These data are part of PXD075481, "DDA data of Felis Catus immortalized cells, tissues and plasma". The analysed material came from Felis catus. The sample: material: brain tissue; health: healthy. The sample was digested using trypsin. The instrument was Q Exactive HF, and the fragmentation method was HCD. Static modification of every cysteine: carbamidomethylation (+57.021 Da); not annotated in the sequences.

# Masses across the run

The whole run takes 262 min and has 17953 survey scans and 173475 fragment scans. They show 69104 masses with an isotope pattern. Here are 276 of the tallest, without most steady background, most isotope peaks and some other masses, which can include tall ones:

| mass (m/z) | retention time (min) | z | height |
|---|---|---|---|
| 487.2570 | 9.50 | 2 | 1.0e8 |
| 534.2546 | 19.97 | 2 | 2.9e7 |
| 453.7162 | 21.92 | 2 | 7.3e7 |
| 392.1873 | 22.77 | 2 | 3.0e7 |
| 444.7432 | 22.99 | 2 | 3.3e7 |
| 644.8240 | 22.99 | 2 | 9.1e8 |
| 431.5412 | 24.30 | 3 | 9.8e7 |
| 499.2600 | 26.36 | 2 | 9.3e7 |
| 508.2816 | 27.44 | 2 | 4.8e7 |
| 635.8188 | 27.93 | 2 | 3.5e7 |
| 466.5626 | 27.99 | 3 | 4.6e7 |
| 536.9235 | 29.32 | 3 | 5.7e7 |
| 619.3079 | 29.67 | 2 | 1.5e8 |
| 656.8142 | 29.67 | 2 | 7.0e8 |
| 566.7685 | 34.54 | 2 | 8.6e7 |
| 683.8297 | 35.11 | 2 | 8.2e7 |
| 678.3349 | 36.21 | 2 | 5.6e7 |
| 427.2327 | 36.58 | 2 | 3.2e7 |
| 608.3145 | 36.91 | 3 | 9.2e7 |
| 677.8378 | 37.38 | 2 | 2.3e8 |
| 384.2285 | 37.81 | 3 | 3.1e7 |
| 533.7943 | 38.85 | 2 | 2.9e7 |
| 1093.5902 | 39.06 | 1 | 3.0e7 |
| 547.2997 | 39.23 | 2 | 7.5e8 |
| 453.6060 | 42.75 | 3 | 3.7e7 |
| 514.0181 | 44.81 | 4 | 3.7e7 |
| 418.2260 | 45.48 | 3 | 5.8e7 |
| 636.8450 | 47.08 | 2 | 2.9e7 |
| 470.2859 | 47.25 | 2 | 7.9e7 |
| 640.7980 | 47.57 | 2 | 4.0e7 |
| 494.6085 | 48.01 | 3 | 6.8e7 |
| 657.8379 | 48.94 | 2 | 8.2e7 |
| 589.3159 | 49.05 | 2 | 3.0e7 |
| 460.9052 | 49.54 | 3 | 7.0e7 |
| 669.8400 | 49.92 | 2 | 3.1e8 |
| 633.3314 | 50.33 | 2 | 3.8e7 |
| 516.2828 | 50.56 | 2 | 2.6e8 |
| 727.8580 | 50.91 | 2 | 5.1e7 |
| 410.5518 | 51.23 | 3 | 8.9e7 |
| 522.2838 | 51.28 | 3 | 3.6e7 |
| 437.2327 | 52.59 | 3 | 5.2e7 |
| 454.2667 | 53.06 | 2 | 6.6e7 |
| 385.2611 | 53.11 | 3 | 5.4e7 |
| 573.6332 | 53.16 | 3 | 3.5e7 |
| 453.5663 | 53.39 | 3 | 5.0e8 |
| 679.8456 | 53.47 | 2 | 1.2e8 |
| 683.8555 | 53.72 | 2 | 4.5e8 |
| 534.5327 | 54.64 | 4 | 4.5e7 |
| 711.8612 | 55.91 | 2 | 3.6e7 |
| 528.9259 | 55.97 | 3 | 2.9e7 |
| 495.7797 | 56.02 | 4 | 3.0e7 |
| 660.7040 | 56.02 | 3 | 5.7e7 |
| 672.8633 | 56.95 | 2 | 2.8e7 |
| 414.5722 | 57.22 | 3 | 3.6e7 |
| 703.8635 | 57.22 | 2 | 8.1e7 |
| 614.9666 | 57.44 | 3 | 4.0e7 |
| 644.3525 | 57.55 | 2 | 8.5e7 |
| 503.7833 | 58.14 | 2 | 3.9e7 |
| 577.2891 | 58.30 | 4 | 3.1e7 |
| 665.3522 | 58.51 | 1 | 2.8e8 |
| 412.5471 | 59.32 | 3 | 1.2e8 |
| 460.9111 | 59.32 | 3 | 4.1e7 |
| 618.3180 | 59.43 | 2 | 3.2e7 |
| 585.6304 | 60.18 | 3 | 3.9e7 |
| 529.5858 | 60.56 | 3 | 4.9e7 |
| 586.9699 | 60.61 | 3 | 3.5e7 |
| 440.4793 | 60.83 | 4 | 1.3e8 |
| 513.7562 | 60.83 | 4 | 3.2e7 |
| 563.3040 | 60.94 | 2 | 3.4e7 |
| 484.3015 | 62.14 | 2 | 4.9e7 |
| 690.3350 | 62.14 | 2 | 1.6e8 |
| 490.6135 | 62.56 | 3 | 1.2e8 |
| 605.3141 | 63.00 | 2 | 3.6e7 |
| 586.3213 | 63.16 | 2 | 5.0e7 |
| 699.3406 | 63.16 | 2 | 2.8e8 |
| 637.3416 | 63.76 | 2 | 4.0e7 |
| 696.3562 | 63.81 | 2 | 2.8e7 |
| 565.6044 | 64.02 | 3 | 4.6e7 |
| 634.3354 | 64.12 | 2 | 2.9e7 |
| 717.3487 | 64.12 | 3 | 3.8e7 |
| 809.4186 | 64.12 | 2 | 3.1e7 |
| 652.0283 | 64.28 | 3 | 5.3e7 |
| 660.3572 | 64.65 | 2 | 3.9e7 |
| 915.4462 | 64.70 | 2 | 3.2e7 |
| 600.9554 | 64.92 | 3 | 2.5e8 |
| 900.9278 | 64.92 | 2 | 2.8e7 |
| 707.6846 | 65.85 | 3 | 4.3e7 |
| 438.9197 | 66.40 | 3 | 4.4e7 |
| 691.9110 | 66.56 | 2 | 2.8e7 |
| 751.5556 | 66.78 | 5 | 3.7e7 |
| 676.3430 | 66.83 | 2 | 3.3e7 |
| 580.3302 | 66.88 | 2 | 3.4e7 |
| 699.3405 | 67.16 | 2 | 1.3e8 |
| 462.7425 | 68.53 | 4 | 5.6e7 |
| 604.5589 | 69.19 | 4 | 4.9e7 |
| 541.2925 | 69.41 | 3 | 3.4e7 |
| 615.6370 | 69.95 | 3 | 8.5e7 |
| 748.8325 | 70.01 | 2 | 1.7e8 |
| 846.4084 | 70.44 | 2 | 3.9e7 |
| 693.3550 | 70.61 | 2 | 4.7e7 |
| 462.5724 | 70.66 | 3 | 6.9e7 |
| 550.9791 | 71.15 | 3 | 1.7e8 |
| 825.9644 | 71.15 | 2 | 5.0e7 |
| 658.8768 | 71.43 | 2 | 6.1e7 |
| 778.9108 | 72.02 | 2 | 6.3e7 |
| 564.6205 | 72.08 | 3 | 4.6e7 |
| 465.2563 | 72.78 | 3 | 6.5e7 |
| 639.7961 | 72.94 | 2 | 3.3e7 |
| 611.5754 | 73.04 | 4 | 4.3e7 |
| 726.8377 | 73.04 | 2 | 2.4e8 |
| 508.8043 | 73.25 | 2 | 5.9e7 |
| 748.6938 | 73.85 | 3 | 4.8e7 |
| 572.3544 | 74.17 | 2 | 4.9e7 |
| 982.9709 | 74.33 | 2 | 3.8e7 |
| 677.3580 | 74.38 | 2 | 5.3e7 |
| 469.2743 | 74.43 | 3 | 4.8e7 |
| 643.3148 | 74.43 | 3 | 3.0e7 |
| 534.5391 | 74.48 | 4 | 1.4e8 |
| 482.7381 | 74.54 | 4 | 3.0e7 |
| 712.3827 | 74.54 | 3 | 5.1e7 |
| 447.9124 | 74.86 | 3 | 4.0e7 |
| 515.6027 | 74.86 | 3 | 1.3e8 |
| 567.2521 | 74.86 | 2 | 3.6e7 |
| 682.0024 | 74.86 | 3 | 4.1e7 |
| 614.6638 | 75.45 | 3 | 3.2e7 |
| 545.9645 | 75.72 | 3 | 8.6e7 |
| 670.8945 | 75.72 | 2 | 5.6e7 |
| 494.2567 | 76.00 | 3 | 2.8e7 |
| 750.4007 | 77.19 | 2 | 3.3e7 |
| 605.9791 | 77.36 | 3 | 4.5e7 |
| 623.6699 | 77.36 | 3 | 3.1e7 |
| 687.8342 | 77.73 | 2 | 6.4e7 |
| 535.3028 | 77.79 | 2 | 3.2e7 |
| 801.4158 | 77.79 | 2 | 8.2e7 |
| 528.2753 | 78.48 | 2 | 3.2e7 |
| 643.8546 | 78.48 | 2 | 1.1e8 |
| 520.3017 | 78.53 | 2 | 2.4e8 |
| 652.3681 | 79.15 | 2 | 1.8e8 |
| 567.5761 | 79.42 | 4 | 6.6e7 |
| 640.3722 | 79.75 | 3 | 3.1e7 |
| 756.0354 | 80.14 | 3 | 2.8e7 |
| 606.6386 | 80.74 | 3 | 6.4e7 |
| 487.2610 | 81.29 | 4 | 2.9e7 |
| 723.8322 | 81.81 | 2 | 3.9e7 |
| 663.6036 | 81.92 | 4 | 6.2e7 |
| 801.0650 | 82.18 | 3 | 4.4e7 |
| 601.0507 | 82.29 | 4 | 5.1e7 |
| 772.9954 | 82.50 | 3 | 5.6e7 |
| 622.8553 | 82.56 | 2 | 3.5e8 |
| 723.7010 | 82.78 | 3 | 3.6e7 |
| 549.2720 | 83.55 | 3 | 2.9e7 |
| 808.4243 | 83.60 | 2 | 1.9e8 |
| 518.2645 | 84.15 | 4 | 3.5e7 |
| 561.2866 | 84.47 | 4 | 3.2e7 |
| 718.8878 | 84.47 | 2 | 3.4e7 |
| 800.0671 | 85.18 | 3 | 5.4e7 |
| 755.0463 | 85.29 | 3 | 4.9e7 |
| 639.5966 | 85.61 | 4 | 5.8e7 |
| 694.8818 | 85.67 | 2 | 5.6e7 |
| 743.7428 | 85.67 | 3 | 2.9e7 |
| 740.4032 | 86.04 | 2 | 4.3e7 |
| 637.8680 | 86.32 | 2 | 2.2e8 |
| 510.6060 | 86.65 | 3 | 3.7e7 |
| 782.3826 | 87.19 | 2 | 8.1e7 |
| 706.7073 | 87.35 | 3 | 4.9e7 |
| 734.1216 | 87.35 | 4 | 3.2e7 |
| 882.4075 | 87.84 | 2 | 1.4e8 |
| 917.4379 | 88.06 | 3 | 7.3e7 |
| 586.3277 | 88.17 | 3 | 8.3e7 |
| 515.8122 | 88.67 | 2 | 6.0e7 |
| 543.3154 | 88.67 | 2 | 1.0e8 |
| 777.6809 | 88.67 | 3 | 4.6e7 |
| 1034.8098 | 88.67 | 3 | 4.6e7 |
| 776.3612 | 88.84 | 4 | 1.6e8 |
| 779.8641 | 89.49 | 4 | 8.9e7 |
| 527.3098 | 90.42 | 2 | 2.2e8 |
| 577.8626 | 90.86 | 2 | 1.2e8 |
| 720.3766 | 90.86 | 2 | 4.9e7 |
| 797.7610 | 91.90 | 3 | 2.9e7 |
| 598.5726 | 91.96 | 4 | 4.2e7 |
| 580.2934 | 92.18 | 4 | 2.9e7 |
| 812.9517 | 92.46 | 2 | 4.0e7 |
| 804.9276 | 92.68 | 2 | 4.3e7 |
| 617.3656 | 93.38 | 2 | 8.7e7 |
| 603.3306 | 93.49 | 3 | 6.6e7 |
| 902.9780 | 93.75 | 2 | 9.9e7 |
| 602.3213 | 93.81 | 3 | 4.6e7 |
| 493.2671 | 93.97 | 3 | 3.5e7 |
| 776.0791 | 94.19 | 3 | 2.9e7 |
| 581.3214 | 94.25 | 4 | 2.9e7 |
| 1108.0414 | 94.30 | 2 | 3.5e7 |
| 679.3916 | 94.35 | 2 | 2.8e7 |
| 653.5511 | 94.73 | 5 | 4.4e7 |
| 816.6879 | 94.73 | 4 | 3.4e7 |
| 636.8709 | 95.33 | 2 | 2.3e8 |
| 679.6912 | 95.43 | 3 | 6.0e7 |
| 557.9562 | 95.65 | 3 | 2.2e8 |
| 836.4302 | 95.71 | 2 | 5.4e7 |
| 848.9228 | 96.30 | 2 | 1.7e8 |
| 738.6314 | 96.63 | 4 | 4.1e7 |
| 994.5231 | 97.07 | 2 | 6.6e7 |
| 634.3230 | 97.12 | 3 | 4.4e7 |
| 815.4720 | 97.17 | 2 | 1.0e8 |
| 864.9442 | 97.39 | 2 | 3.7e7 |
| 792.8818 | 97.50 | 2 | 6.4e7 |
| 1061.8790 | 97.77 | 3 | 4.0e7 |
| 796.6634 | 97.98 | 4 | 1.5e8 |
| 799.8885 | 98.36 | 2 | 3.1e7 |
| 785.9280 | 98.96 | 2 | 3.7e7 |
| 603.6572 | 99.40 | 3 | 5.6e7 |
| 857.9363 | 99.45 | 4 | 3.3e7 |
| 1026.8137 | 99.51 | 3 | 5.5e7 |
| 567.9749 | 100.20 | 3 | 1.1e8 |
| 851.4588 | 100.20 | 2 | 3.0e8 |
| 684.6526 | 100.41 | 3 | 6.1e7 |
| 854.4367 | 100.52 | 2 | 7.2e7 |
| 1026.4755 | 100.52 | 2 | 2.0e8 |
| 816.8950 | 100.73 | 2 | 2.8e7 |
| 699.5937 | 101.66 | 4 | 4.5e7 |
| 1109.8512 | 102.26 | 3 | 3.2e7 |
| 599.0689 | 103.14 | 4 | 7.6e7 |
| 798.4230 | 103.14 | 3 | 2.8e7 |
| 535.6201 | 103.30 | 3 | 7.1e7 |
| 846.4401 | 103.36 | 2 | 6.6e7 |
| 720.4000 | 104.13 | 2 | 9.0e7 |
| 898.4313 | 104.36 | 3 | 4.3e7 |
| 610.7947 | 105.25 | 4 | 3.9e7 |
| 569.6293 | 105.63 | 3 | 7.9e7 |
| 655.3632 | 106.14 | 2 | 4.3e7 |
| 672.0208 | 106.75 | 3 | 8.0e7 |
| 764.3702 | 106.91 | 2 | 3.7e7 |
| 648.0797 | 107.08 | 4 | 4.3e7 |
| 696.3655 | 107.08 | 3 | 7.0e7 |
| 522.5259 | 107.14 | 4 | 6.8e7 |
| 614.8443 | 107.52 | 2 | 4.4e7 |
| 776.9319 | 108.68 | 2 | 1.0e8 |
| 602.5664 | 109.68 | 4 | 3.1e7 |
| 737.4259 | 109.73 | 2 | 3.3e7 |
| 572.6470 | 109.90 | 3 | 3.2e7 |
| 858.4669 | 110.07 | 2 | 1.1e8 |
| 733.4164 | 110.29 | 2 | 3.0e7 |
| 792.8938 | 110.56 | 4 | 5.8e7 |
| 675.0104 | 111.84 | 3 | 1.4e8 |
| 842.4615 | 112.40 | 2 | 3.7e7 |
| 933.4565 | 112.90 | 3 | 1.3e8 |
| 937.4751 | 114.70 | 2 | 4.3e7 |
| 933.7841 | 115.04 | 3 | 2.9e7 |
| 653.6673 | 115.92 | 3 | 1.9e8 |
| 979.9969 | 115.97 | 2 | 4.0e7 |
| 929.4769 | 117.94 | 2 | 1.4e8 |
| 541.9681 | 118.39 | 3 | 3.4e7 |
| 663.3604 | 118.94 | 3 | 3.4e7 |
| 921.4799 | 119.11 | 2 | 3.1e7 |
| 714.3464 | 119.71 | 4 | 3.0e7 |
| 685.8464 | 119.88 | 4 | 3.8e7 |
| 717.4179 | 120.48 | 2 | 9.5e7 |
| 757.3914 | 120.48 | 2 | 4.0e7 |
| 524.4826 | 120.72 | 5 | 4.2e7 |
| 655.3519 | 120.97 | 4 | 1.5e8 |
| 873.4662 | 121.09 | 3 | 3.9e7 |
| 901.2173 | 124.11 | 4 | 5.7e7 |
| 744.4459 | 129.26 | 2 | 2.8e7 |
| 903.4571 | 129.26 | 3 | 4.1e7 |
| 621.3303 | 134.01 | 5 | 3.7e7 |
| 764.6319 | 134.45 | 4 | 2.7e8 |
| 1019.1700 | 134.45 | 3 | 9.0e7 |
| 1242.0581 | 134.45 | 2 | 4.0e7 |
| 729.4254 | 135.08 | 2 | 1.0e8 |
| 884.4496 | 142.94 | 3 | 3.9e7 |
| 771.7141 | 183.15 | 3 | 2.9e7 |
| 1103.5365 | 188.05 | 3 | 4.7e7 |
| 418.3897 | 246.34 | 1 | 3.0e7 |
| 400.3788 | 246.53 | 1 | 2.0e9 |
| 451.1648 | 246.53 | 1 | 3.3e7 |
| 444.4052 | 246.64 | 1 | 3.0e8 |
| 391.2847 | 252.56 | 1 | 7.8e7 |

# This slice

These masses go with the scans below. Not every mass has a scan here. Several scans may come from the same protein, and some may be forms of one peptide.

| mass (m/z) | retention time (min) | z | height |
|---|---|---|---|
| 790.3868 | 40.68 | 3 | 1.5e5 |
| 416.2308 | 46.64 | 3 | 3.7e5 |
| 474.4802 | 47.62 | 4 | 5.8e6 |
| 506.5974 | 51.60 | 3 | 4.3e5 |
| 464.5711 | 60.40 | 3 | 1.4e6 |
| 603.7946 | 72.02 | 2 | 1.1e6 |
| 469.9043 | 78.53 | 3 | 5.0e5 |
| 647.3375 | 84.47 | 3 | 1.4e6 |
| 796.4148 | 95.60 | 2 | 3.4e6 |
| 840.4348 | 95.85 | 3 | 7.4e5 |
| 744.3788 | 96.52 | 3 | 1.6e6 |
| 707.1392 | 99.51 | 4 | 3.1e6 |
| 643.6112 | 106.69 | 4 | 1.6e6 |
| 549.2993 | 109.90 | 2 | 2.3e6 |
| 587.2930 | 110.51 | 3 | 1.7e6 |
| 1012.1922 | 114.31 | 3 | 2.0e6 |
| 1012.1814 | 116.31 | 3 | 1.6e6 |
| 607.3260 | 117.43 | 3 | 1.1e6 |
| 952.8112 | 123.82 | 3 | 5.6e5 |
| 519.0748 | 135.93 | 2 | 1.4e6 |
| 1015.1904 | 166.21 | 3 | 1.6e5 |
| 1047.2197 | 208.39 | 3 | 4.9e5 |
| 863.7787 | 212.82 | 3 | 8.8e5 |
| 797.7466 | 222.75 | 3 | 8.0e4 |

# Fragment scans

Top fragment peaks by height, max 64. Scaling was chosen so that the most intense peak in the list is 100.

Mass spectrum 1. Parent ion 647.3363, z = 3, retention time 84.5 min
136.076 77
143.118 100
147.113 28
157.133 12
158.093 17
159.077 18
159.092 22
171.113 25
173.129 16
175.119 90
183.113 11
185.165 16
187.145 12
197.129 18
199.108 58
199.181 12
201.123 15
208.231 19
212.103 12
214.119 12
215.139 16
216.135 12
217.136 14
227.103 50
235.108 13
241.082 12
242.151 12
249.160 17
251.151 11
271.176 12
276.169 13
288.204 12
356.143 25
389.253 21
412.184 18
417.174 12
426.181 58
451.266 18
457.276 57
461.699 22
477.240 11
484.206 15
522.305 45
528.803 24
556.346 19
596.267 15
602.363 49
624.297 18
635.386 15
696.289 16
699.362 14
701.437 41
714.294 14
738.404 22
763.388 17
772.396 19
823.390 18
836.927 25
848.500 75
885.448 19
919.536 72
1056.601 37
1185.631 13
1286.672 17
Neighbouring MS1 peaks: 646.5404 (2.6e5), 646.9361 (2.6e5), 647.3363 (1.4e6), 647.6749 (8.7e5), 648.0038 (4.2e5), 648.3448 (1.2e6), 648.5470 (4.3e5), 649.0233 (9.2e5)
Peak labels: 175.119: y1, 276.169: y2, 389.253: y3, 602.363: y5, 701.437: y6, 848.500: y7, 919.536: y8, 1056.601: y9, 528.803: y9^2, 1185.631: y10, 1286.672: y11, 772.396: y13^2, 836.927: y14^2, 885.448: y15^2, 171.113: b2, 158.093: y1-17, 451.266: y8-18^2, 699.362: y12-17^2, 763.388: y13-18^2, 143.118: a2, 187.145: int(LT-28), 197.129: int(LT-18), 199.108: int(PE-28), 214.119: int(VN), 215.139: int(LT), 227.103: int(PE), 484.206: int(PEEQ), 714.294: int(PEEQTE)
Possible identities:
* GLPEEQTEHAFVNVLTR (prob. 0.99)
Protein: Fatty acid synthase (FASN, A0ABI7YDG3)

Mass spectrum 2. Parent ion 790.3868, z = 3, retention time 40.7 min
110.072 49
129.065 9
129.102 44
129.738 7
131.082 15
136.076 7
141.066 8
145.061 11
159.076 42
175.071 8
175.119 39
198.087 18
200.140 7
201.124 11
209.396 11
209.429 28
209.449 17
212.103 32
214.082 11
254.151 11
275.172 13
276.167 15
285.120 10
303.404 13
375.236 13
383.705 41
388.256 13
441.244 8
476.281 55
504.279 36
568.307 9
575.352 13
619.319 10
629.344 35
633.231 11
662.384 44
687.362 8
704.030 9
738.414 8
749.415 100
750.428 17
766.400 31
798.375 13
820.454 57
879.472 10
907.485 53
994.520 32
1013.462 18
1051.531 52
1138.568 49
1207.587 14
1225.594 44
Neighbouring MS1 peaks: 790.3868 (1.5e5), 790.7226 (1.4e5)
Peak labels: 175.119: y1, 276.167: y2, 375.236: y3, 476.281: y4, 575.352: y5, 662.384: y6, 749.415: y7, 820.454: y8, 907.485: y9, 994.520: y10, 1051.531: y11, 1138.568: y12, 1225.594: y13, 159.076: b2, 1207.587: y13-18, 141.066: b2-18, 212.103: b3-18, 798.375: b10-18, 1013.462: b13-18, 131.082: a2, 129.065: int(GA), 145.061: int(SG), 175.071: int(SS), 201.124: int(IS)
Possible identities:
* ASASGSGAQVGGTISSGSSASSVTVTR (prob. 0.99)
Protein: Lamin A/C (LMNA, A0ABI7X8J7)

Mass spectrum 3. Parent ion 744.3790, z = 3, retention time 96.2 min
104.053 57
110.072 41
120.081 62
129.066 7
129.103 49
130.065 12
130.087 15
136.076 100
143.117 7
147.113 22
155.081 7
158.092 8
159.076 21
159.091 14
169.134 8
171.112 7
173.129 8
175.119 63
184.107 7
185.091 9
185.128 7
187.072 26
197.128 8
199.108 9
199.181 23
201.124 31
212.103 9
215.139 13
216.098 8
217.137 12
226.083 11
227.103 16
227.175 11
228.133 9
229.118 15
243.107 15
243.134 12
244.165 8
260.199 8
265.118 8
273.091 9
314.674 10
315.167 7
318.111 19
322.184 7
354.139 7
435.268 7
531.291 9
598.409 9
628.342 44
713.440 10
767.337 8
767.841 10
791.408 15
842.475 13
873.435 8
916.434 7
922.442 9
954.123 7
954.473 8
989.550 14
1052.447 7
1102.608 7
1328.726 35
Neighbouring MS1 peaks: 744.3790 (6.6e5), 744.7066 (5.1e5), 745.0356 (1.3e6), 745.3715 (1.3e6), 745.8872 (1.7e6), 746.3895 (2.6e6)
Peak labels: 147.113: y1, 244.165: y2, 598.409: y5, 713.440: y6, 842.475: y7, 989.550: y8, 1102.608: y9, 1328.726: y11, 187.072: b2, 318.111: b3, 129.103: y1-18, 130.087: y1-17, 159.076: a2, 104.053: immonium M, 120.081: immonium F
Possible identities:
* DAMLENQTPELFEDVVRPK (prob. 0.99)
Protein: Fatty acid synthase (FASN, A0ABI7YDG3)

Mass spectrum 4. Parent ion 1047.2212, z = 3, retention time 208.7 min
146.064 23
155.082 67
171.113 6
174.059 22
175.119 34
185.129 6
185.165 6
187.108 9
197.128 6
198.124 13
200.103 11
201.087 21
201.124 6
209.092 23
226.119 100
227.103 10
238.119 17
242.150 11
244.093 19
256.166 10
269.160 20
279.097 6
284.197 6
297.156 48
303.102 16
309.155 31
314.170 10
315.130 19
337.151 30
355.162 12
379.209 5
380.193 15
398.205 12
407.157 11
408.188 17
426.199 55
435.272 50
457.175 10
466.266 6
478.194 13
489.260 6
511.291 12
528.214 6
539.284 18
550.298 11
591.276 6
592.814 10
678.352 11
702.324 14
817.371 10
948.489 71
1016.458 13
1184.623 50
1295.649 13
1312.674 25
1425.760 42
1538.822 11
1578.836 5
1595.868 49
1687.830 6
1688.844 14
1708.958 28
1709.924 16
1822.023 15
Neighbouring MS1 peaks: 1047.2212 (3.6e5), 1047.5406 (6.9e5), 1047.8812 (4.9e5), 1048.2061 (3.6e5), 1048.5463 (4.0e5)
Peak labels: 175.119: y1, 435.272: y3, 550.298: y4, 678.352: y5, 948.489: y8, 1184.623: y10, 592.814: y10^2, 1312.674: y11, 1425.760: y12, 1595.868: y14, 1708.958: y15, 1822.023: y16, 174.059: b1, 303.102: b2, 457.175: b4, 528.214: b5, 1295.649: b24^2, 1578.836: y14-17, 146.064: a1, 200.103: int(GAA), 226.119: int(PGA), 284.197: int(LLG), 297.156: int(PGAA), 314.170: int(AEL), 315.130: int(DQA), 355.162: int(EPGA), 379.209: int(LQH), 407.157: int(YDQ), 426.199: int(PGAAE), 478.194: int(YDQA), 539.284: int(PGAAEL)
Possible identities:
* (+42.01)-MEPGAAELYDQALLGILQHVGNVQDFLR (prob. 0.90)
Protein: CS domain-containing protein (NUDCD3, A0ABI7XQA9)

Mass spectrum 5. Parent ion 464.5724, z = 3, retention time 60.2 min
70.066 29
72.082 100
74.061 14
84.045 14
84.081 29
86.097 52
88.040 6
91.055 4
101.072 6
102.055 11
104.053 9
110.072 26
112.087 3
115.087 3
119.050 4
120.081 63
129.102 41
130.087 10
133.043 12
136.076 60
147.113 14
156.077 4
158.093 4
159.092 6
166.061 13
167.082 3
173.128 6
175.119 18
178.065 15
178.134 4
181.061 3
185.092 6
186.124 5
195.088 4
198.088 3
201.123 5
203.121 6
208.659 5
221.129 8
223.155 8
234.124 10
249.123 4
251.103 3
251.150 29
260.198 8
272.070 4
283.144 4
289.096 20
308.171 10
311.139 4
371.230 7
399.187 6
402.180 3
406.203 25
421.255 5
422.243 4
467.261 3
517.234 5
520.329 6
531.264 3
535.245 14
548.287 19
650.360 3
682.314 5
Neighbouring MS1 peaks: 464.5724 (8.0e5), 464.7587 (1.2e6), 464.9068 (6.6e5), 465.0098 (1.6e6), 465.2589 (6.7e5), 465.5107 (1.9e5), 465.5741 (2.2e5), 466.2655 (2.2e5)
Peak labels: 175.119: y1, 406.203: y4, 535.245: y5, 682.314: y6, 186.124: b2, 158.093: y1-17, 517.234: y5-18, 74.061: immonium T, 84.045: immonium E-18, 84.081: immonium K-17, 86.097: immonium L/I, 102.055: immonium E, 112.087: immonium R-17, 120.081: immonium F, 136.076: immonium Y
Possible identities:
* GKFYLTFEGSSR (prob. 0.90)
Protein: SH3-containing GRB2-like protein 3-interacting protein 1 (SGIP1, A0ABI7Z037)

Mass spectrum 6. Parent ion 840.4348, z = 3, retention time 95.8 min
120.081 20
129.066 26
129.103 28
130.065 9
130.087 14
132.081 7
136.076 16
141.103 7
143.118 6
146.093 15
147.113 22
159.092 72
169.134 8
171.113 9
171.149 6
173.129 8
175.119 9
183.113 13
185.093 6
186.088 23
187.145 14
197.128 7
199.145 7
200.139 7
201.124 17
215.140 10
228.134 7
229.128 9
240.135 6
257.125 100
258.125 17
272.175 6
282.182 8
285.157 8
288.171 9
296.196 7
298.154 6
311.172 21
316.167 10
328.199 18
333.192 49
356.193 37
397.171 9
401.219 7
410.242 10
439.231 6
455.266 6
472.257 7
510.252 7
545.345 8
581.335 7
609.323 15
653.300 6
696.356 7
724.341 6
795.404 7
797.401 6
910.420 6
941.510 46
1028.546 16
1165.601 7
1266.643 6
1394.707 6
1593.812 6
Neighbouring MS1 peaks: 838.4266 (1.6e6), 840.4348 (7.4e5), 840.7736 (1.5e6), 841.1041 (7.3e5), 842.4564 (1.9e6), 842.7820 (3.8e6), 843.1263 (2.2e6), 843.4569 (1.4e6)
Peak labels: 147.113: y1, 333.192: y2, 545.345: y4, 941.510: y8, 1028.546: y9, 1165.601: y10, 1266.643: y11, 1394.707: y13, 1593.812: y16, 797.401: y16^2, 129.066: b2, 257.125: b3, 356.193: b4, 455.266: b5, 129.103: y1-18, 130.087: y1-17, 316.167: y2-17, 229.128: a3, 328.199: a4, 171.149: int(VV-28), 173.129: int(VT-28), 183.113: int(VT-18), 185.093: int(SP), 186.088: int(GQ), 187.145: int(TI-28), 197.128: int(TI-18), 199.145: int(VV), 200.139: int(QV-28), 201.124: int(VT), 215.140: int(TI), 228.134: int(QV), 258.125: int(WA), 285.157: int(GQV), 397.171: int(PPSD), 401.219: int(TIW), 472.257: int(TIWA), 510.252: int(PPSDL), 609.323: int(PPSDLV), 159.092: immonium W
Possible identities:
* AGQVVTIWAAGAGATHSPPSDLVWK (prob. 0.99)
Protein: Lamin A/C (LMNA, A0ABI7X8J7)

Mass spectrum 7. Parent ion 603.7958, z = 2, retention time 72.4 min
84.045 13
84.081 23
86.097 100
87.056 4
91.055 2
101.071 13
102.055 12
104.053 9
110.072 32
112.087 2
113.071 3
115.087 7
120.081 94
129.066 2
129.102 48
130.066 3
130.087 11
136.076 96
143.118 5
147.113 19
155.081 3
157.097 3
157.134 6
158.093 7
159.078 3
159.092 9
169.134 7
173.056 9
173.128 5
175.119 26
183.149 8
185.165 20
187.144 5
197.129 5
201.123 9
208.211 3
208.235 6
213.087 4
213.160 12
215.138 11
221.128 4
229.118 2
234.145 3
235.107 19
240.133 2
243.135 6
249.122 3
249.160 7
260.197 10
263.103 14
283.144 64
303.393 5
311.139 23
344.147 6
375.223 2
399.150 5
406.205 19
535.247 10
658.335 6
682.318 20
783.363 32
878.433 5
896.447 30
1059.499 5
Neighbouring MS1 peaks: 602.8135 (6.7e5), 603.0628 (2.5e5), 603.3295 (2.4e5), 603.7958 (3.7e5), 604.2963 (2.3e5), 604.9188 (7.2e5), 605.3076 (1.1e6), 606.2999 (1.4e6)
Against scan 5, this peptide measures about 185.12 Da lighter. The peaks in common include that scan's y1, y4, y5 and y6.
Peak labels: 175.119: y1, 406.205: y4, 535.247: y5, 682.318: y6, 783.363: y7, 896.447: y8, 311.139: b2, 158.093: y1-17, 878.433: y8-18, 283.144: a2, 187.144: int(LT-28), 197.129: int(LT-18), 215.138: int(LT), 221.128: int(TF-28), 249.122: int(TF), 84.045: immonium E-18, 86.097: immonium L/I, 102.055: immonium E, 112.087: immonium R-17, 120.081: immonium F, 136.076: immonium Y
Possible identities:
* FYLTFEGSSR (prob. 0.99)
Protein: SH3-containing GRB2-like protein 3-interacting protein 1 (SGIP1, A0ABI7Z037)

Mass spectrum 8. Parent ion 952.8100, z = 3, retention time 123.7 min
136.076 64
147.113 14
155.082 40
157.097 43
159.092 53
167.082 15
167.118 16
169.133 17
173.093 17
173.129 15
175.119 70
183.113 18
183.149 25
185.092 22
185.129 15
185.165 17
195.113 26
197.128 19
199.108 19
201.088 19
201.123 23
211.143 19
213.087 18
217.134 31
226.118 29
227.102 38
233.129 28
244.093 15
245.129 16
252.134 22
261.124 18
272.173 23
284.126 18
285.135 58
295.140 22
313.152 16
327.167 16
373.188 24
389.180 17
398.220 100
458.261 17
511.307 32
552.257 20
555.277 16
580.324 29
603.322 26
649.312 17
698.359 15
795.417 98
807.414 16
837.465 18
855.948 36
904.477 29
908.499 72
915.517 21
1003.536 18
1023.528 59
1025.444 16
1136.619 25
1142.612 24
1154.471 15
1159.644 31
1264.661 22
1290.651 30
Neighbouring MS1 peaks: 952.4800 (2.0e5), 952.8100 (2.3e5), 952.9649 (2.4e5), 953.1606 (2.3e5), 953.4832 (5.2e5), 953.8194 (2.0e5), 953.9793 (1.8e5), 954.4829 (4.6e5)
Peak labels: 175.119: y1, 698.359: y5, 795.417: y6, 908.499: y7, 1023.528: y8, 1136.619: y9, 1264.661: y11, 285.135: b2, 398.220: b3, 511.307: b4, 837.465: b8, 244.093: int(DGA), 284.126: int(EGP), 327.167: int(PGTA), 373.188: int(PFQ), 555.277: int(PGTAVE)
Possible identities:
* FHLLPGTAVEGPEEDGALDLPFQFTR (prob. 0.90)
Protein: CRIB domain-containing protein (CDC42EP2, A0ABI8A4D1)

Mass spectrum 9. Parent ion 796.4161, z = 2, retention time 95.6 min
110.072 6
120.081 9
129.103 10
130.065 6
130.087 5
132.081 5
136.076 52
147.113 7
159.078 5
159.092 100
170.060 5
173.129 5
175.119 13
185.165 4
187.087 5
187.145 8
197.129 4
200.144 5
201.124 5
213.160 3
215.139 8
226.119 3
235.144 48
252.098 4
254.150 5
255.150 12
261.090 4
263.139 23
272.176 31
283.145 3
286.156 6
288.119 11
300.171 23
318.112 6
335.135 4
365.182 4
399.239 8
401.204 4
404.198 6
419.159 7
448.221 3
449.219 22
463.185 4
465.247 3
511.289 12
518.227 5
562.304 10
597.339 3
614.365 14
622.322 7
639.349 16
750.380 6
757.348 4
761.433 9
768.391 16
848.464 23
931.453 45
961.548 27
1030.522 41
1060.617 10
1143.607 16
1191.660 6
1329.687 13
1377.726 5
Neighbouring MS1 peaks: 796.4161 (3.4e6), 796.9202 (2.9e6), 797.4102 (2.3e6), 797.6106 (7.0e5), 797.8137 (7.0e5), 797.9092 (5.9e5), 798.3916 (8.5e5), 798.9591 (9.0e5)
Peak labels: 175.119: y1, 614.365: y6, 761.433: y7, 848.464: y8, 961.548: y9, 1060.617: y10, 1191.660: y11, 1377.726: y13, 215.139: b2, 401.204: b4, 597.339: y6-17, 197.129: b2-18, 254.150: b3-18, 187.145: a2, 120.081: immonium F
Possible identities:
* ITGEMVLSFPAGITR (prob. 0.90)
Protein: SH3-containing GRB2-like protein 3-interacting protein 1 (SGIP1, A0ABI7Z037)

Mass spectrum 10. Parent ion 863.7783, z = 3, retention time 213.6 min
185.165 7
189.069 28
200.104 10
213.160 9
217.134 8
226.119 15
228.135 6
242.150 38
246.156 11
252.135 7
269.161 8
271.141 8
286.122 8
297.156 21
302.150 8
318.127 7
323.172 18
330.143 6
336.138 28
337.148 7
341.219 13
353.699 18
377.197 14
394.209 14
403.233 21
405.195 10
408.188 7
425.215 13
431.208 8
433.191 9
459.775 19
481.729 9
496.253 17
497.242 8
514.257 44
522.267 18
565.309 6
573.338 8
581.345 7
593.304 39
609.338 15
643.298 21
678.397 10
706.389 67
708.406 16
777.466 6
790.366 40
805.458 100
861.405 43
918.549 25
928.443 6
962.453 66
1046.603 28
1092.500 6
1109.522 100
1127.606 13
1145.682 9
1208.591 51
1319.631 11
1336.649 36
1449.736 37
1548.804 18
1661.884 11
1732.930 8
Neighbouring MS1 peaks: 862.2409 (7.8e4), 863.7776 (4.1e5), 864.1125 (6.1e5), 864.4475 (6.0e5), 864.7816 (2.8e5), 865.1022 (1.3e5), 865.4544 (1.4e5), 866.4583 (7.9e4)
Peak labels: 246.156: y2, 377.197: y3, 514.257: y4, 643.298: y5, 790.366: y6, 861.405: y7, 431.208: y7^2, 962.453: y8, 481.729: y8^2, 1109.522: y9, 1208.591: y10, 1336.649: y11, 1449.736: y12, 1548.804: y13, 1661.884: y14, 1732.930: y15, 1127.606: y21^2, 189.069: b2, 336.138: b3, 433.191: b4, 928.443: b10, 1092.500: y9-17, 1319.631: y11-17, 318.127: b3-18, 405.195: a4, 185.165: int(LV-28), 200.104: int(AQ), 213.160: int(LV), 226.119: int(PGA), 228.135: int(QV), 242.150: int(LQ), 252.135: int(PPG), 271.141: int(AAQ), 297.156: int(PGAA), 302.150: int(GFP), 323.172: int(PPGA), 341.219: int(VLQ), 394.209: int(PPGAA), 425.215: int(PGAAQ), 496.253: int(PGAAQA), 522.267: int(PPGAAQ)
Possible identities:
* MGFPPGAAQALVLQVFTAFEHMAR (prob. 0.99)
Protein: CS domain-containing protein (NUDCD3, A0ABI7XQA9)

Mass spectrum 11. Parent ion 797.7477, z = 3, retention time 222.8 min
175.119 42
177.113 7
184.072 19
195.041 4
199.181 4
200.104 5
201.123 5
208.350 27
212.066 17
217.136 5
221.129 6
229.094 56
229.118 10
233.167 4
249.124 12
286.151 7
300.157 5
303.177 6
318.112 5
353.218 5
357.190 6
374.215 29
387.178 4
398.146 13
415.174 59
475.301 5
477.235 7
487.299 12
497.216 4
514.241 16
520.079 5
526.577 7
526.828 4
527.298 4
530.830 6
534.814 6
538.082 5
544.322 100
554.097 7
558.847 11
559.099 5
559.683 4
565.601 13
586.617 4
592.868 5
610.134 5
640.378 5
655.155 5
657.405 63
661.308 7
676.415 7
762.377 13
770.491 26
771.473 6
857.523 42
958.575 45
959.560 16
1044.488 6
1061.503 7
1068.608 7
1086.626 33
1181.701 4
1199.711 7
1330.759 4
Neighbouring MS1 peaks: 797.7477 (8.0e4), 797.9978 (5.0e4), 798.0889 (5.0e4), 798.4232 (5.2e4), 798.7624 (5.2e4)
Peak labels: 175.119: y1, 303.177: y2, 374.215: y3, 487.299: y4, 544.322: y5, 657.405: y6, 770.491: y7, 857.523: y8, 958.575: y9, 1086.626: y10, 1199.711: y11, 1330.759: y12, 229.094: b2, 415.174: b3, 514.241: b4, 1061.503: b9, 286.151: y2-17, 357.190: y3-17, 527.298: y5-17, 640.378: y6-17, 1068.608: y10-18, 534.814: y10-18^2, 1181.701: y11-18, 212.066: b2-17, 398.146: b3-17, 497.216: b4-17, 1044.488: b9-17, 387.178: a3, 200.104: int(AQ), 201.123: int(VT), 221.129: int(TF-28), 229.118: int(LD), 249.124: int(TF), 300.157: int(LDA), 318.112: int(DAM), 477.235: int(TFLD)
Possible identities:
* NNWVTFLDAMLQTSILGLAQR (prob. 0.99)
Protein: Fatty acid synthase (FASN, A0ABI7YDG3)

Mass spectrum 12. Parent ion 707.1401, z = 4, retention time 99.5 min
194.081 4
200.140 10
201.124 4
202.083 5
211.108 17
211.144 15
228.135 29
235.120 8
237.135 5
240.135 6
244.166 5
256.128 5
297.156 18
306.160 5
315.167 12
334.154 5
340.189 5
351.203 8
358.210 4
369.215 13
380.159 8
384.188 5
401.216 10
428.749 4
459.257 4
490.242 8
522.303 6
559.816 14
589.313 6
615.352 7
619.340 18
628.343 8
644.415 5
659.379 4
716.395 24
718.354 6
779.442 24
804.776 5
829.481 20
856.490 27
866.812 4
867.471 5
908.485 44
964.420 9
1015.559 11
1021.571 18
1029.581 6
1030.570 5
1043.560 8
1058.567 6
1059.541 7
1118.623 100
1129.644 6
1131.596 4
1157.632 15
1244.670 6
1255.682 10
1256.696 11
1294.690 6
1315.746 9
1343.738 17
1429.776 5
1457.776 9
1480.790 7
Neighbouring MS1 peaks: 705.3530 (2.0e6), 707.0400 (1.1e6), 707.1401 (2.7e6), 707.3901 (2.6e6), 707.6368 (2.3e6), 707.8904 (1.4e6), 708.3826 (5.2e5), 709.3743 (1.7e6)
Peak labels: 522.303: y4, 779.442: y7, 908.485: y8, 1021.571: y9, 1118.623: y10, 559.816: y10^2, 1255.682: y11, 628.343: y11^2, 804.776: y21^3, 866.812: y23^3, 228.135: b2, 315.167: b3, 619.340: y11-18^2, 211.108: b2-17, 297.156: b3-18, 1043.560: b19-18^2, 200.140: a2, 201.124: int(SI), 202.083: int(NS), 211.144: int(PL), 235.120: int(HP), 237.135: int(VH), 340.189: int(PIE)
Possible identities:
* LNSVQSSERPLFLVHPIEGSITVFR (prob. 0.90)
Protein: Fatty acid synthase (FASN, A0ABI7YDG3)

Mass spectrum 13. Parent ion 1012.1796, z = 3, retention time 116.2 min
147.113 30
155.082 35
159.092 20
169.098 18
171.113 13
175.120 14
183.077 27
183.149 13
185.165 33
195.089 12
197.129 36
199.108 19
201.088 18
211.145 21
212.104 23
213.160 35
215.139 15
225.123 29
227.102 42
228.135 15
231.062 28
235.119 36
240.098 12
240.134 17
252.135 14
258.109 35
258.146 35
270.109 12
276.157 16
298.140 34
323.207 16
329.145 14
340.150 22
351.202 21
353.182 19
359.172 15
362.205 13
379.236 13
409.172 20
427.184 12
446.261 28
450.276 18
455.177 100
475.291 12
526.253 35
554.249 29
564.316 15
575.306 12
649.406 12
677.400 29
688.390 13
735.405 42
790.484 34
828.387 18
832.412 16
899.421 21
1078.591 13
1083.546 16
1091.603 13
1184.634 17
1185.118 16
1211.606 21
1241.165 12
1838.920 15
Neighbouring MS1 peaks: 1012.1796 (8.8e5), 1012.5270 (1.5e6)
Peak labels: 147.113: y1, 362.205: y3, 475.291: y4, 735.405: y6, 1184.634: y21^2, 1241.165: y22^2, 225.123: b2, 340.150: b3, 455.177: b4, 554.249: b5, 258.146: y2-17, 197.129: a2, 427.184: a4, 526.253: a5
Possible identities:
* (-17.03)-QIDDVLSVASVRPAVLQVECHPYLSQK (prob. 0.90)
Protein: Aldo-keto reductase family 1 member A1 (AKR1A1, A0ABI8A0B5)

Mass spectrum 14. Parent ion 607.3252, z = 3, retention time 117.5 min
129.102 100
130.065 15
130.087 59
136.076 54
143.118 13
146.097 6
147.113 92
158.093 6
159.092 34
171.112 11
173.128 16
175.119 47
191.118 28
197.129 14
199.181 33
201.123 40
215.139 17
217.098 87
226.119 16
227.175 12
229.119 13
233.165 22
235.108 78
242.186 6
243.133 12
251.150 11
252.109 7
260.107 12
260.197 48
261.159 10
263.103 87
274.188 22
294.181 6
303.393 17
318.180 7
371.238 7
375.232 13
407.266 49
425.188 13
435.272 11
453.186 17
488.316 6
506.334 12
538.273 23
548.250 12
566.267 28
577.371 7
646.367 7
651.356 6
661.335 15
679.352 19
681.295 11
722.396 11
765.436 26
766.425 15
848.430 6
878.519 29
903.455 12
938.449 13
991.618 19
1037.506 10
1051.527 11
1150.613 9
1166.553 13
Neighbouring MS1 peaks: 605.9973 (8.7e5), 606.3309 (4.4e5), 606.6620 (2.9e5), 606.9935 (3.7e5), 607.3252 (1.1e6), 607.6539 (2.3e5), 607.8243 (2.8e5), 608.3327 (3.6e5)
Peak labels: 147.113: y1, 260.197: y2, 407.266: y3, 506.334: y4, 577.371: y5, 765.436: y7, 878.519: y8, 722.396: y13^2, 263.103: b2, 129.102: y1-18, 130.087: y1-17, 242.186: y2-18, 1037.506: b9-17, 235.108: a2, 260.107: int(GMA), 318.180: int(AVF), 453.186: int(SNNH)
Possible identities:
* FDLSNNHLLGMAVFLK isolated at M+1 (prob. 0.95)
Protein: Fatty acid synthase (FASN, A0ABI7YDG3)

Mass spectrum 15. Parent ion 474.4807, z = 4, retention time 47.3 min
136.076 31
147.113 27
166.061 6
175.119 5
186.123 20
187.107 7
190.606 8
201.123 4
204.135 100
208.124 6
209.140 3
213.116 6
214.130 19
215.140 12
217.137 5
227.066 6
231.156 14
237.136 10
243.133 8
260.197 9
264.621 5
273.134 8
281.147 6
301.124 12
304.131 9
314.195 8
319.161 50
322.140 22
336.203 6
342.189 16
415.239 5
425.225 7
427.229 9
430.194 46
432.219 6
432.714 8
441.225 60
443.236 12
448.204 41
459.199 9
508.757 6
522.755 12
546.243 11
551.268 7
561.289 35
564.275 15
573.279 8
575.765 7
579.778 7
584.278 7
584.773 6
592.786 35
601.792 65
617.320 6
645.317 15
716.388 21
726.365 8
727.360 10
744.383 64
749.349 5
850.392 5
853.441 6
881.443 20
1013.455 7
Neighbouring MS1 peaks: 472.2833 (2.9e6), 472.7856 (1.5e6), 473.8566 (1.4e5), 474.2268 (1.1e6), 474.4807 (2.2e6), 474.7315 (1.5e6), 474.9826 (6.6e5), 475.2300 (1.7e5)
Peak labels: none made
Possible identities: no confident match

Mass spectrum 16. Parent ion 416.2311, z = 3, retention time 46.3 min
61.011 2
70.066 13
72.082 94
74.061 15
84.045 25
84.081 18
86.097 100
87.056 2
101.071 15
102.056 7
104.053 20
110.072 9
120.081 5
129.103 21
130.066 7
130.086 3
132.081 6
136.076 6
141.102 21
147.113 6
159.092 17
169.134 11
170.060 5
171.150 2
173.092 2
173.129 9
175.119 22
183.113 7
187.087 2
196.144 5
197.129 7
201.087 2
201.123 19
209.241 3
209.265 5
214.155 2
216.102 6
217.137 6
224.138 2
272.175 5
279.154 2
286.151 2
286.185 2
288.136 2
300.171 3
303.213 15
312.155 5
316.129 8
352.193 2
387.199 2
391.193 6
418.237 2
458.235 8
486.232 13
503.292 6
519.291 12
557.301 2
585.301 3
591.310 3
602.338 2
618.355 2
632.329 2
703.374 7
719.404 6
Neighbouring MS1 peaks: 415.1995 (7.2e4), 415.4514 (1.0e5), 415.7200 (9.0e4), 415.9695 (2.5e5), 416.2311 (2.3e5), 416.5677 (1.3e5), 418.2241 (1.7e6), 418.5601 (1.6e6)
Peak labels: 147.113: y1, 74.061: y1^2, 303.213: y2, 418.237: y3, 519.291: y4, 618.355: y5, 719.404: y6, 300.171: b2, 129.103: y1-18, 130.086: y1-17, 286.185: y2-17, 272.175: a2, 173.129: int(VT-28), 183.113: int(VT-18), 201.123: int(VT), 288.136: int(WE-28), 316.129: int(WE), 72.082: immonium V, 84.045: immonium E-18, 84.081: immonium K-17, 86.097: immonium L/I, 102.056: immonium E, 159.092: immonium W
Possible identities:
* LWEVTVTDRK (prob. 0.99)
Protein: NFKB inhibitor interacting Ras like 1 (NKIRAS1, A0ABI7WZM3)

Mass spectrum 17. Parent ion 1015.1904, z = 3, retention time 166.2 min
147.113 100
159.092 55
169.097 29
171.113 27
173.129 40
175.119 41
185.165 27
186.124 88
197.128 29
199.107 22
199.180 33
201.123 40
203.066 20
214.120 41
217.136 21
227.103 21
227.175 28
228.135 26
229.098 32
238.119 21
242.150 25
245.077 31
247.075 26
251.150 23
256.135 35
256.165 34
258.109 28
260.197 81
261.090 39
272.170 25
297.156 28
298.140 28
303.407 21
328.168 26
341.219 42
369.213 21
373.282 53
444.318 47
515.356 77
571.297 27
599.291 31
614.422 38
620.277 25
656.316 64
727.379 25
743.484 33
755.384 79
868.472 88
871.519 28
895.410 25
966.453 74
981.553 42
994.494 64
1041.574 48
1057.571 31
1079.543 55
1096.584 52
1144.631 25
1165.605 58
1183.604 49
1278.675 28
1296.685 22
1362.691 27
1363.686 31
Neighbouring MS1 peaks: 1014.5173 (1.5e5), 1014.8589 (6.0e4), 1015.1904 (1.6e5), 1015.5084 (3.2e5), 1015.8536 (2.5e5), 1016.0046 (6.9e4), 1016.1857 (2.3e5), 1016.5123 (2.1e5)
Peak labels: 147.113: y1, 260.197: y2, 373.282: y3, 444.318: y4, 515.356: y5, 614.422: y6, 871.519: y8, 1144.631: y10, 214.120: b2, 599.291: b5, 656.316: b6, 755.384: b7, 868.472: b8, 981.553: b9, 1096.584: b10, 1183.604: b11, 1296.685: b12, 297.156: b3-18, 298.140: b3-17, 1079.543: b10-17, 1165.605: b11-18, 1278.675: b12-18, 186.124: a2, 571.297: a5, 171.113: int(VA), 173.129: int(VT-28), 199.180: int(LL-28), 201.123: int(VT), 203.066: int(DS), 227.175: int(LL), 242.150: int(VAA), 245.077: int(DE), 247.075: int(MD), 256.165: int(AAL), 258.109: int(QE), 159.092: immonium W
Possible identities:
* NVTFHGVLLDSLMDEGGNSWQEVAALLK (prob. 0.99)
Protein: Fatty acid synthase (FASN, A0ABI7YDG3)

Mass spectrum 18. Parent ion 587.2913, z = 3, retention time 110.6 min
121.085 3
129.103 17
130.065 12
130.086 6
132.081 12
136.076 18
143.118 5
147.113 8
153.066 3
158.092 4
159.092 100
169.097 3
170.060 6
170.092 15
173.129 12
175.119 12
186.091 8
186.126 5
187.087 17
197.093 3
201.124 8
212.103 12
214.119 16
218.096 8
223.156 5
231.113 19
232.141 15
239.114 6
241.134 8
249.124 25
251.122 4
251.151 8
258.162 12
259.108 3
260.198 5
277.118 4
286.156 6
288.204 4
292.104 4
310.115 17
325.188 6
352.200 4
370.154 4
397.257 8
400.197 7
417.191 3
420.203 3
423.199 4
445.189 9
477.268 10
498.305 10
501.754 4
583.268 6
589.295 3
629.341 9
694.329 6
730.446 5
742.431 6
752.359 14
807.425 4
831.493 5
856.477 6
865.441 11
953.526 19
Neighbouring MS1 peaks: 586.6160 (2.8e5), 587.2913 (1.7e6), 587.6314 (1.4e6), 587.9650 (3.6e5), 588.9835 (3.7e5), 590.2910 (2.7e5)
Peak labels: 147.113: y1, 260.198: y2, 397.257: y3, 498.305: y4, 629.341: y5, 742.431: y6, 856.477: y7, 953.526: y8, 477.268: y8^2, 277.118: b2, 129.103: y1-18, 130.086: y1-17, 259.108: b2-18, 445.189: b3-18, 249.124: a2, 325.188: int(PNL), 352.200: int(THL), 370.154: int(MTH), 400.197: int(WVN), 159.092: immonium W
Possible identities:
* EFWVNMPNLMTHLK (prob. 0.99)
Protein: SH3-containing GRB2-like protein 3-interacting protein 1 (SGIP1, A0ABI7Z037)

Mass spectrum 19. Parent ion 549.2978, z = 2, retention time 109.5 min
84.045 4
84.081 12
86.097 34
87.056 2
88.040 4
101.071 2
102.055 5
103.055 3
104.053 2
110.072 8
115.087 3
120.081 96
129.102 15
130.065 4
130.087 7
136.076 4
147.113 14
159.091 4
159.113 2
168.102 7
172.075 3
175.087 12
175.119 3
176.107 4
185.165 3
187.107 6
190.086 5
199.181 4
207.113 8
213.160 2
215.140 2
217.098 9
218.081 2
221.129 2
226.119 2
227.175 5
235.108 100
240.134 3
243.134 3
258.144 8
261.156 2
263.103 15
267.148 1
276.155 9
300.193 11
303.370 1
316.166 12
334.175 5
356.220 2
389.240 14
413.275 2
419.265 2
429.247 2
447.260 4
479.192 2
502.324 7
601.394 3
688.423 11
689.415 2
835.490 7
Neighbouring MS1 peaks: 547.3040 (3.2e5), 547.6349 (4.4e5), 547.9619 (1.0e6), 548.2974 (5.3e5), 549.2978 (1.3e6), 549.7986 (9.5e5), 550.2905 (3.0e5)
Peak labels: 147.113: y1, 276.155: y2, 389.240: y3, 502.324: y4, 601.394: y5, 688.423: y6, 835.490: y7, 263.103: b2, 129.102: y1-18, 130.087: y1-17, 258.144: y2-18, 479.192: b4-18, 88.040: a1, 235.108: a2, 159.113: int(SV-28), 185.165: int(VI-28), 187.107: int(SV), 199.181: int(IL-28), 213.160: int(VI), 215.140: int(LE-28), 227.175: int(IL), 243.134: int(LE), 300.193: int(SVI), 316.166: int(FSV-18), 334.175: int(FSV), 356.220: int(ILE), 413.275: int(SVIL), 447.260: int(FSVI), 84.045: immonium E-18, 84.081: immonium K-17, 86.097: immonium L/I, 102.055: immonium E, 120.081: immonium F
Possible identities:
* DFFSVILEK (prob. 0.99)
Protein: Glutathione S-transferase kappa (GSTK1, A0ABI7Y9Q5)

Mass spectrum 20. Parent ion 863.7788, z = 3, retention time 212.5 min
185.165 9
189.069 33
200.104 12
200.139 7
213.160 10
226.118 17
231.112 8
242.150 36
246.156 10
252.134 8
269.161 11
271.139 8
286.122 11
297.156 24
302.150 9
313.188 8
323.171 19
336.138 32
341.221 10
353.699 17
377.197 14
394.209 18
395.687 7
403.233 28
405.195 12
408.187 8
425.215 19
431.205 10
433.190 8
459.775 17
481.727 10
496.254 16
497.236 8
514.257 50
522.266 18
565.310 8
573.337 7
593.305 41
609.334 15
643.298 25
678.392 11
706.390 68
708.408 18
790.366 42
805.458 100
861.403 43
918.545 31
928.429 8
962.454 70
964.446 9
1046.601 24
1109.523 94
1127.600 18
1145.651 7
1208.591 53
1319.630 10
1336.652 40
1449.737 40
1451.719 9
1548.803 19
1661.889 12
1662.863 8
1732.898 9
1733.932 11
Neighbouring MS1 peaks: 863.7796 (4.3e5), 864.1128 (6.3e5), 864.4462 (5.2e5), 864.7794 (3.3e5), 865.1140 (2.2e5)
The same precursor as scan 10. Recurring here: scan 10's y8^2, y9, y10, y11, y12, y13, y14 and y21^2.
Peak labels: 246.156: y2, 377.197: y3, 514.257: y4, 643.298: y5, 790.366: y6, 395.687: y6^2, 861.403: y7, 431.205: y7^2, 962.454: y8, 481.727: y8^2, 1109.523: y9, 1208.591: y10, 1336.652: y11, 1449.737: y12, 1548.803: y13, 1661.889: y14, 1127.600: y21^2, 189.069: b2, 336.138: b3, 433.190: b4, 928.429: b10, 497.236: y4-17, 1319.630: y11-17, 405.195: a4, 185.165: int(LV-28), 200.104: int(AQ), 213.160: int(LV), 226.118: int(PGA), 242.150: int(LQ), 252.134: int(PPG), 271.139: int(AAQ), 297.156: int(PGAA), 302.150: int(GFP), 313.188: int(QAL), 323.171: int(PPGA), 341.221: int(VLQ), 394.209: int(PPGAA), 425.215: int(PGAAQ), 496.254: int(PGAAQA), 522.266: int(PPGAAQ)
Possible identities:
* MGFPPGAAQALVLQVFTAFEHMAR (prob. 0.99)
Protein: CS domain-containing protein (NUDCD3, A0ABI7XQA9)

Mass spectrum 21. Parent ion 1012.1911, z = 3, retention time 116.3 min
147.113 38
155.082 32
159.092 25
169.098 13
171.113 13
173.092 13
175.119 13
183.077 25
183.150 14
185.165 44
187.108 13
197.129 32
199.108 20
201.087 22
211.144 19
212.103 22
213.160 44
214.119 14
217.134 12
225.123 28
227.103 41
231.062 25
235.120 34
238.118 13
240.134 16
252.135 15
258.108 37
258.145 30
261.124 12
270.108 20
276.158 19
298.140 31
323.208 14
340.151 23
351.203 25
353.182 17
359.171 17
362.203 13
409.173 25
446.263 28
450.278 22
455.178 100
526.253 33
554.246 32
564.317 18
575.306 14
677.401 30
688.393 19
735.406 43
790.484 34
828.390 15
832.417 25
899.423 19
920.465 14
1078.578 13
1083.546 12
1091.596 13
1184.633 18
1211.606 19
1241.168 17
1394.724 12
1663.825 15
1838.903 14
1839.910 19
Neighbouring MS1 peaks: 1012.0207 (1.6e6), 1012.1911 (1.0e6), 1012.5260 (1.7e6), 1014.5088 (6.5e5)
Same precursor as scan 13 and at about the same time. The peaks in common include that scan's b3, b4, b5, y1, y3, y6, y21^2 and y22^2.
Peak labels: 147.113: y1, 362.203: y3, 735.406: y6, 1184.633: y21^2, 1241.168: y22^2, 225.123: b2, 340.151: b3, 455.178: b4, 554.246: b5, 258.145: y2-17, 173.092: y3-17^2, 197.129: a2, 526.253: a5
Possible identities:
* (-17.03)-QIDDVLSVASVRPAVLQVECHPYLSQK (prob. 0.90)
Protein: Aldo-keto reductase family 1 member A1 (AKR1A1, A0ABI8A0B5)

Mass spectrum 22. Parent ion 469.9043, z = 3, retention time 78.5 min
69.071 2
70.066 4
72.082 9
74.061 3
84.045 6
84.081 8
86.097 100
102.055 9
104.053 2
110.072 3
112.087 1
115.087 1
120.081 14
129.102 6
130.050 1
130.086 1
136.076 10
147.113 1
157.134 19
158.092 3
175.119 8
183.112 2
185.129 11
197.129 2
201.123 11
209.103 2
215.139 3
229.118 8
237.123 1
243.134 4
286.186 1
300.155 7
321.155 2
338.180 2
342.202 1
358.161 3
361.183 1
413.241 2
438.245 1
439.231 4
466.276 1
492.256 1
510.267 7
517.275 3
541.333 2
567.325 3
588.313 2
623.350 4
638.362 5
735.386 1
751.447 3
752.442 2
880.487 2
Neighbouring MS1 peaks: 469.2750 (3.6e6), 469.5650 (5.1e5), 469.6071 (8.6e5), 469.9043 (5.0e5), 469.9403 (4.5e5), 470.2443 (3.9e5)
Peak labels: 147.113: y1, 74.061: y1^2, 638.362: y5, 492.256: y8^2, 201.123: b2, 338.180: b3, 129.102: y1-18, 130.086: y1-17, 183.112: b2-18, 466.276: int(LHSK), 84.045: immonium E-18, 84.081: immonium K-17, 86.097: immonium L/I, 102.055: immonium E, 110.072: immonium H, 120.081: immonium F
Possible identities:
* SLHSKGCSKEFK (prob. 0.30)
Protein: StAR related lipid transfer domain containing 9 (STARD9, A0ABI7XKE0), if the peptide is right

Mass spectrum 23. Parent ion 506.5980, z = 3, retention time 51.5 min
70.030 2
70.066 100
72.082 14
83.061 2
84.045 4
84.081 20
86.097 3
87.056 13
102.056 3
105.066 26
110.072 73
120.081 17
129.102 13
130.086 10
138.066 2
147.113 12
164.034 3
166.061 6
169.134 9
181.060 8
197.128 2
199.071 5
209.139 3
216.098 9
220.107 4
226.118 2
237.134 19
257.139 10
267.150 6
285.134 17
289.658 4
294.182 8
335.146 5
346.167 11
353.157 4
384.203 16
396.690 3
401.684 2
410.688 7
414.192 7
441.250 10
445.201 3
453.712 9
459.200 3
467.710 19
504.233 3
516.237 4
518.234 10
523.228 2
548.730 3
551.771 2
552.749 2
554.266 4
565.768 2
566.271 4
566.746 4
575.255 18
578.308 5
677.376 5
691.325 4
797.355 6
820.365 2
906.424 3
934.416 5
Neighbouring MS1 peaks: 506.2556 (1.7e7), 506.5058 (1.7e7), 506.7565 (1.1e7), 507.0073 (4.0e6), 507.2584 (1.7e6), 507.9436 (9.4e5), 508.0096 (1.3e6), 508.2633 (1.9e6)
Peak labels: none made
Possible identities: unknown

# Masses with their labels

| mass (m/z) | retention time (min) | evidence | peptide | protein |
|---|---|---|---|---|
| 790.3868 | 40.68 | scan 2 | ASASGSGAQVGGTISSGSSASSVTVTR | LMNA |
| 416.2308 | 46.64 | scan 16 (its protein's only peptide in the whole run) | LWEVTVTDRK | NKIRAS1 (rests on one peptide) |
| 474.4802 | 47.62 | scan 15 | not assigned | - |
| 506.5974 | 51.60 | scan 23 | not assigned | - |
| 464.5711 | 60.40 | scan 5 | GKFYLTFEGSSR | SGIP1 |
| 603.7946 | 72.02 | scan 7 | FYLTFEGSSR | SGIP1 |
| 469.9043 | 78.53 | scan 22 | SLHSKGCSKEFK (only a guess) | STARD9, if the peptide is right |
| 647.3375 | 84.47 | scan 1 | GLPEEQTEHAFVNVLTR | FASN |
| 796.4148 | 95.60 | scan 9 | ITGEMVLSFPAGITR | SGIP1 |
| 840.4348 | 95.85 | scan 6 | AGQVVTIWAAGAGATHSPPSDLVWK | LMNA |
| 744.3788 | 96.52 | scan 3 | DAMLENQTPELFEDVVRPK | FASN |
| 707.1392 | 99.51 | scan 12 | LNSVQSSERPLFLVHPIEGSITVFR | FASN |
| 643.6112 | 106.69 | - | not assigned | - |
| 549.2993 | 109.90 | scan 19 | DFFSVILEK | GSTK1 |
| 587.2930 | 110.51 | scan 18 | EFWVNMPNLMTHLK | SGIP1 |
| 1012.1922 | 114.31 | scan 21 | (-17.03)-QIDDVLSVASVRPAVLQVECHPYLSQK | AKR1A1 |
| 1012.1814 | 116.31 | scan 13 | (-17.03)-QIDDVLSVASVRPAVLQVECHPYLSQK | AKR1A1 |
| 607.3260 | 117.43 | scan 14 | FDLSNNHLLGMAVFLK isolated at M+1 | FASN |
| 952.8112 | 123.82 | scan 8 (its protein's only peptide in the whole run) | FHLLPGTAVEGPEEDGALDLPFQFTR | CDC42EP2 (rests on one peptide) |
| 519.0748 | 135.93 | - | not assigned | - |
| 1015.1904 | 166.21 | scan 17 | NVTFHGVLLDSLMDEGGNSWQEVAALLK | FASN |
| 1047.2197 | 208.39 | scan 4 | (+42.01)-MEPGAAELYDQALLGILQHVGNVQDFLR | NUDCD3 |
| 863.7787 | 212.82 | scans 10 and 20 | MGFPPGAAQALVLQVFTAFEHMAR | NUDCD3 |
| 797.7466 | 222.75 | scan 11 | NNWVTFLDAMLQTSILGLAQR | FASN |

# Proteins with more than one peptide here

- Scans 1, 3, 11, 12, 14 and 17: 6 peptides of Fatty acid synthase (FASN, A0ABI7YDG3). These scans cover residues 1179-1199, 1677-1693, 1927-1970, 2132-2150 and 2390-2414 of its 2668 residues.
- Scans 2 and 6: 2 peptides of Lamin A/C (LMNA, A0ABI7X8J7). These scans cover residues 491-515 and 568-594 of its 634 residues.
- Scans 4, 10 and 20: 2 peptides of CS domain-containing protein (NUDCD3, A0ABI7XQA9). These scans cover residues 1-28 and 51-74 of its 355 residues.
- Scans 5, 7, 9 and 18: 4 peptides of SH3-containing GRB2-like protein 3-interacting protein 1 (SGIP1, A0ABI7Z037). These scans cover residues 562-573, 612-626 and 670-683 of its 854 residues.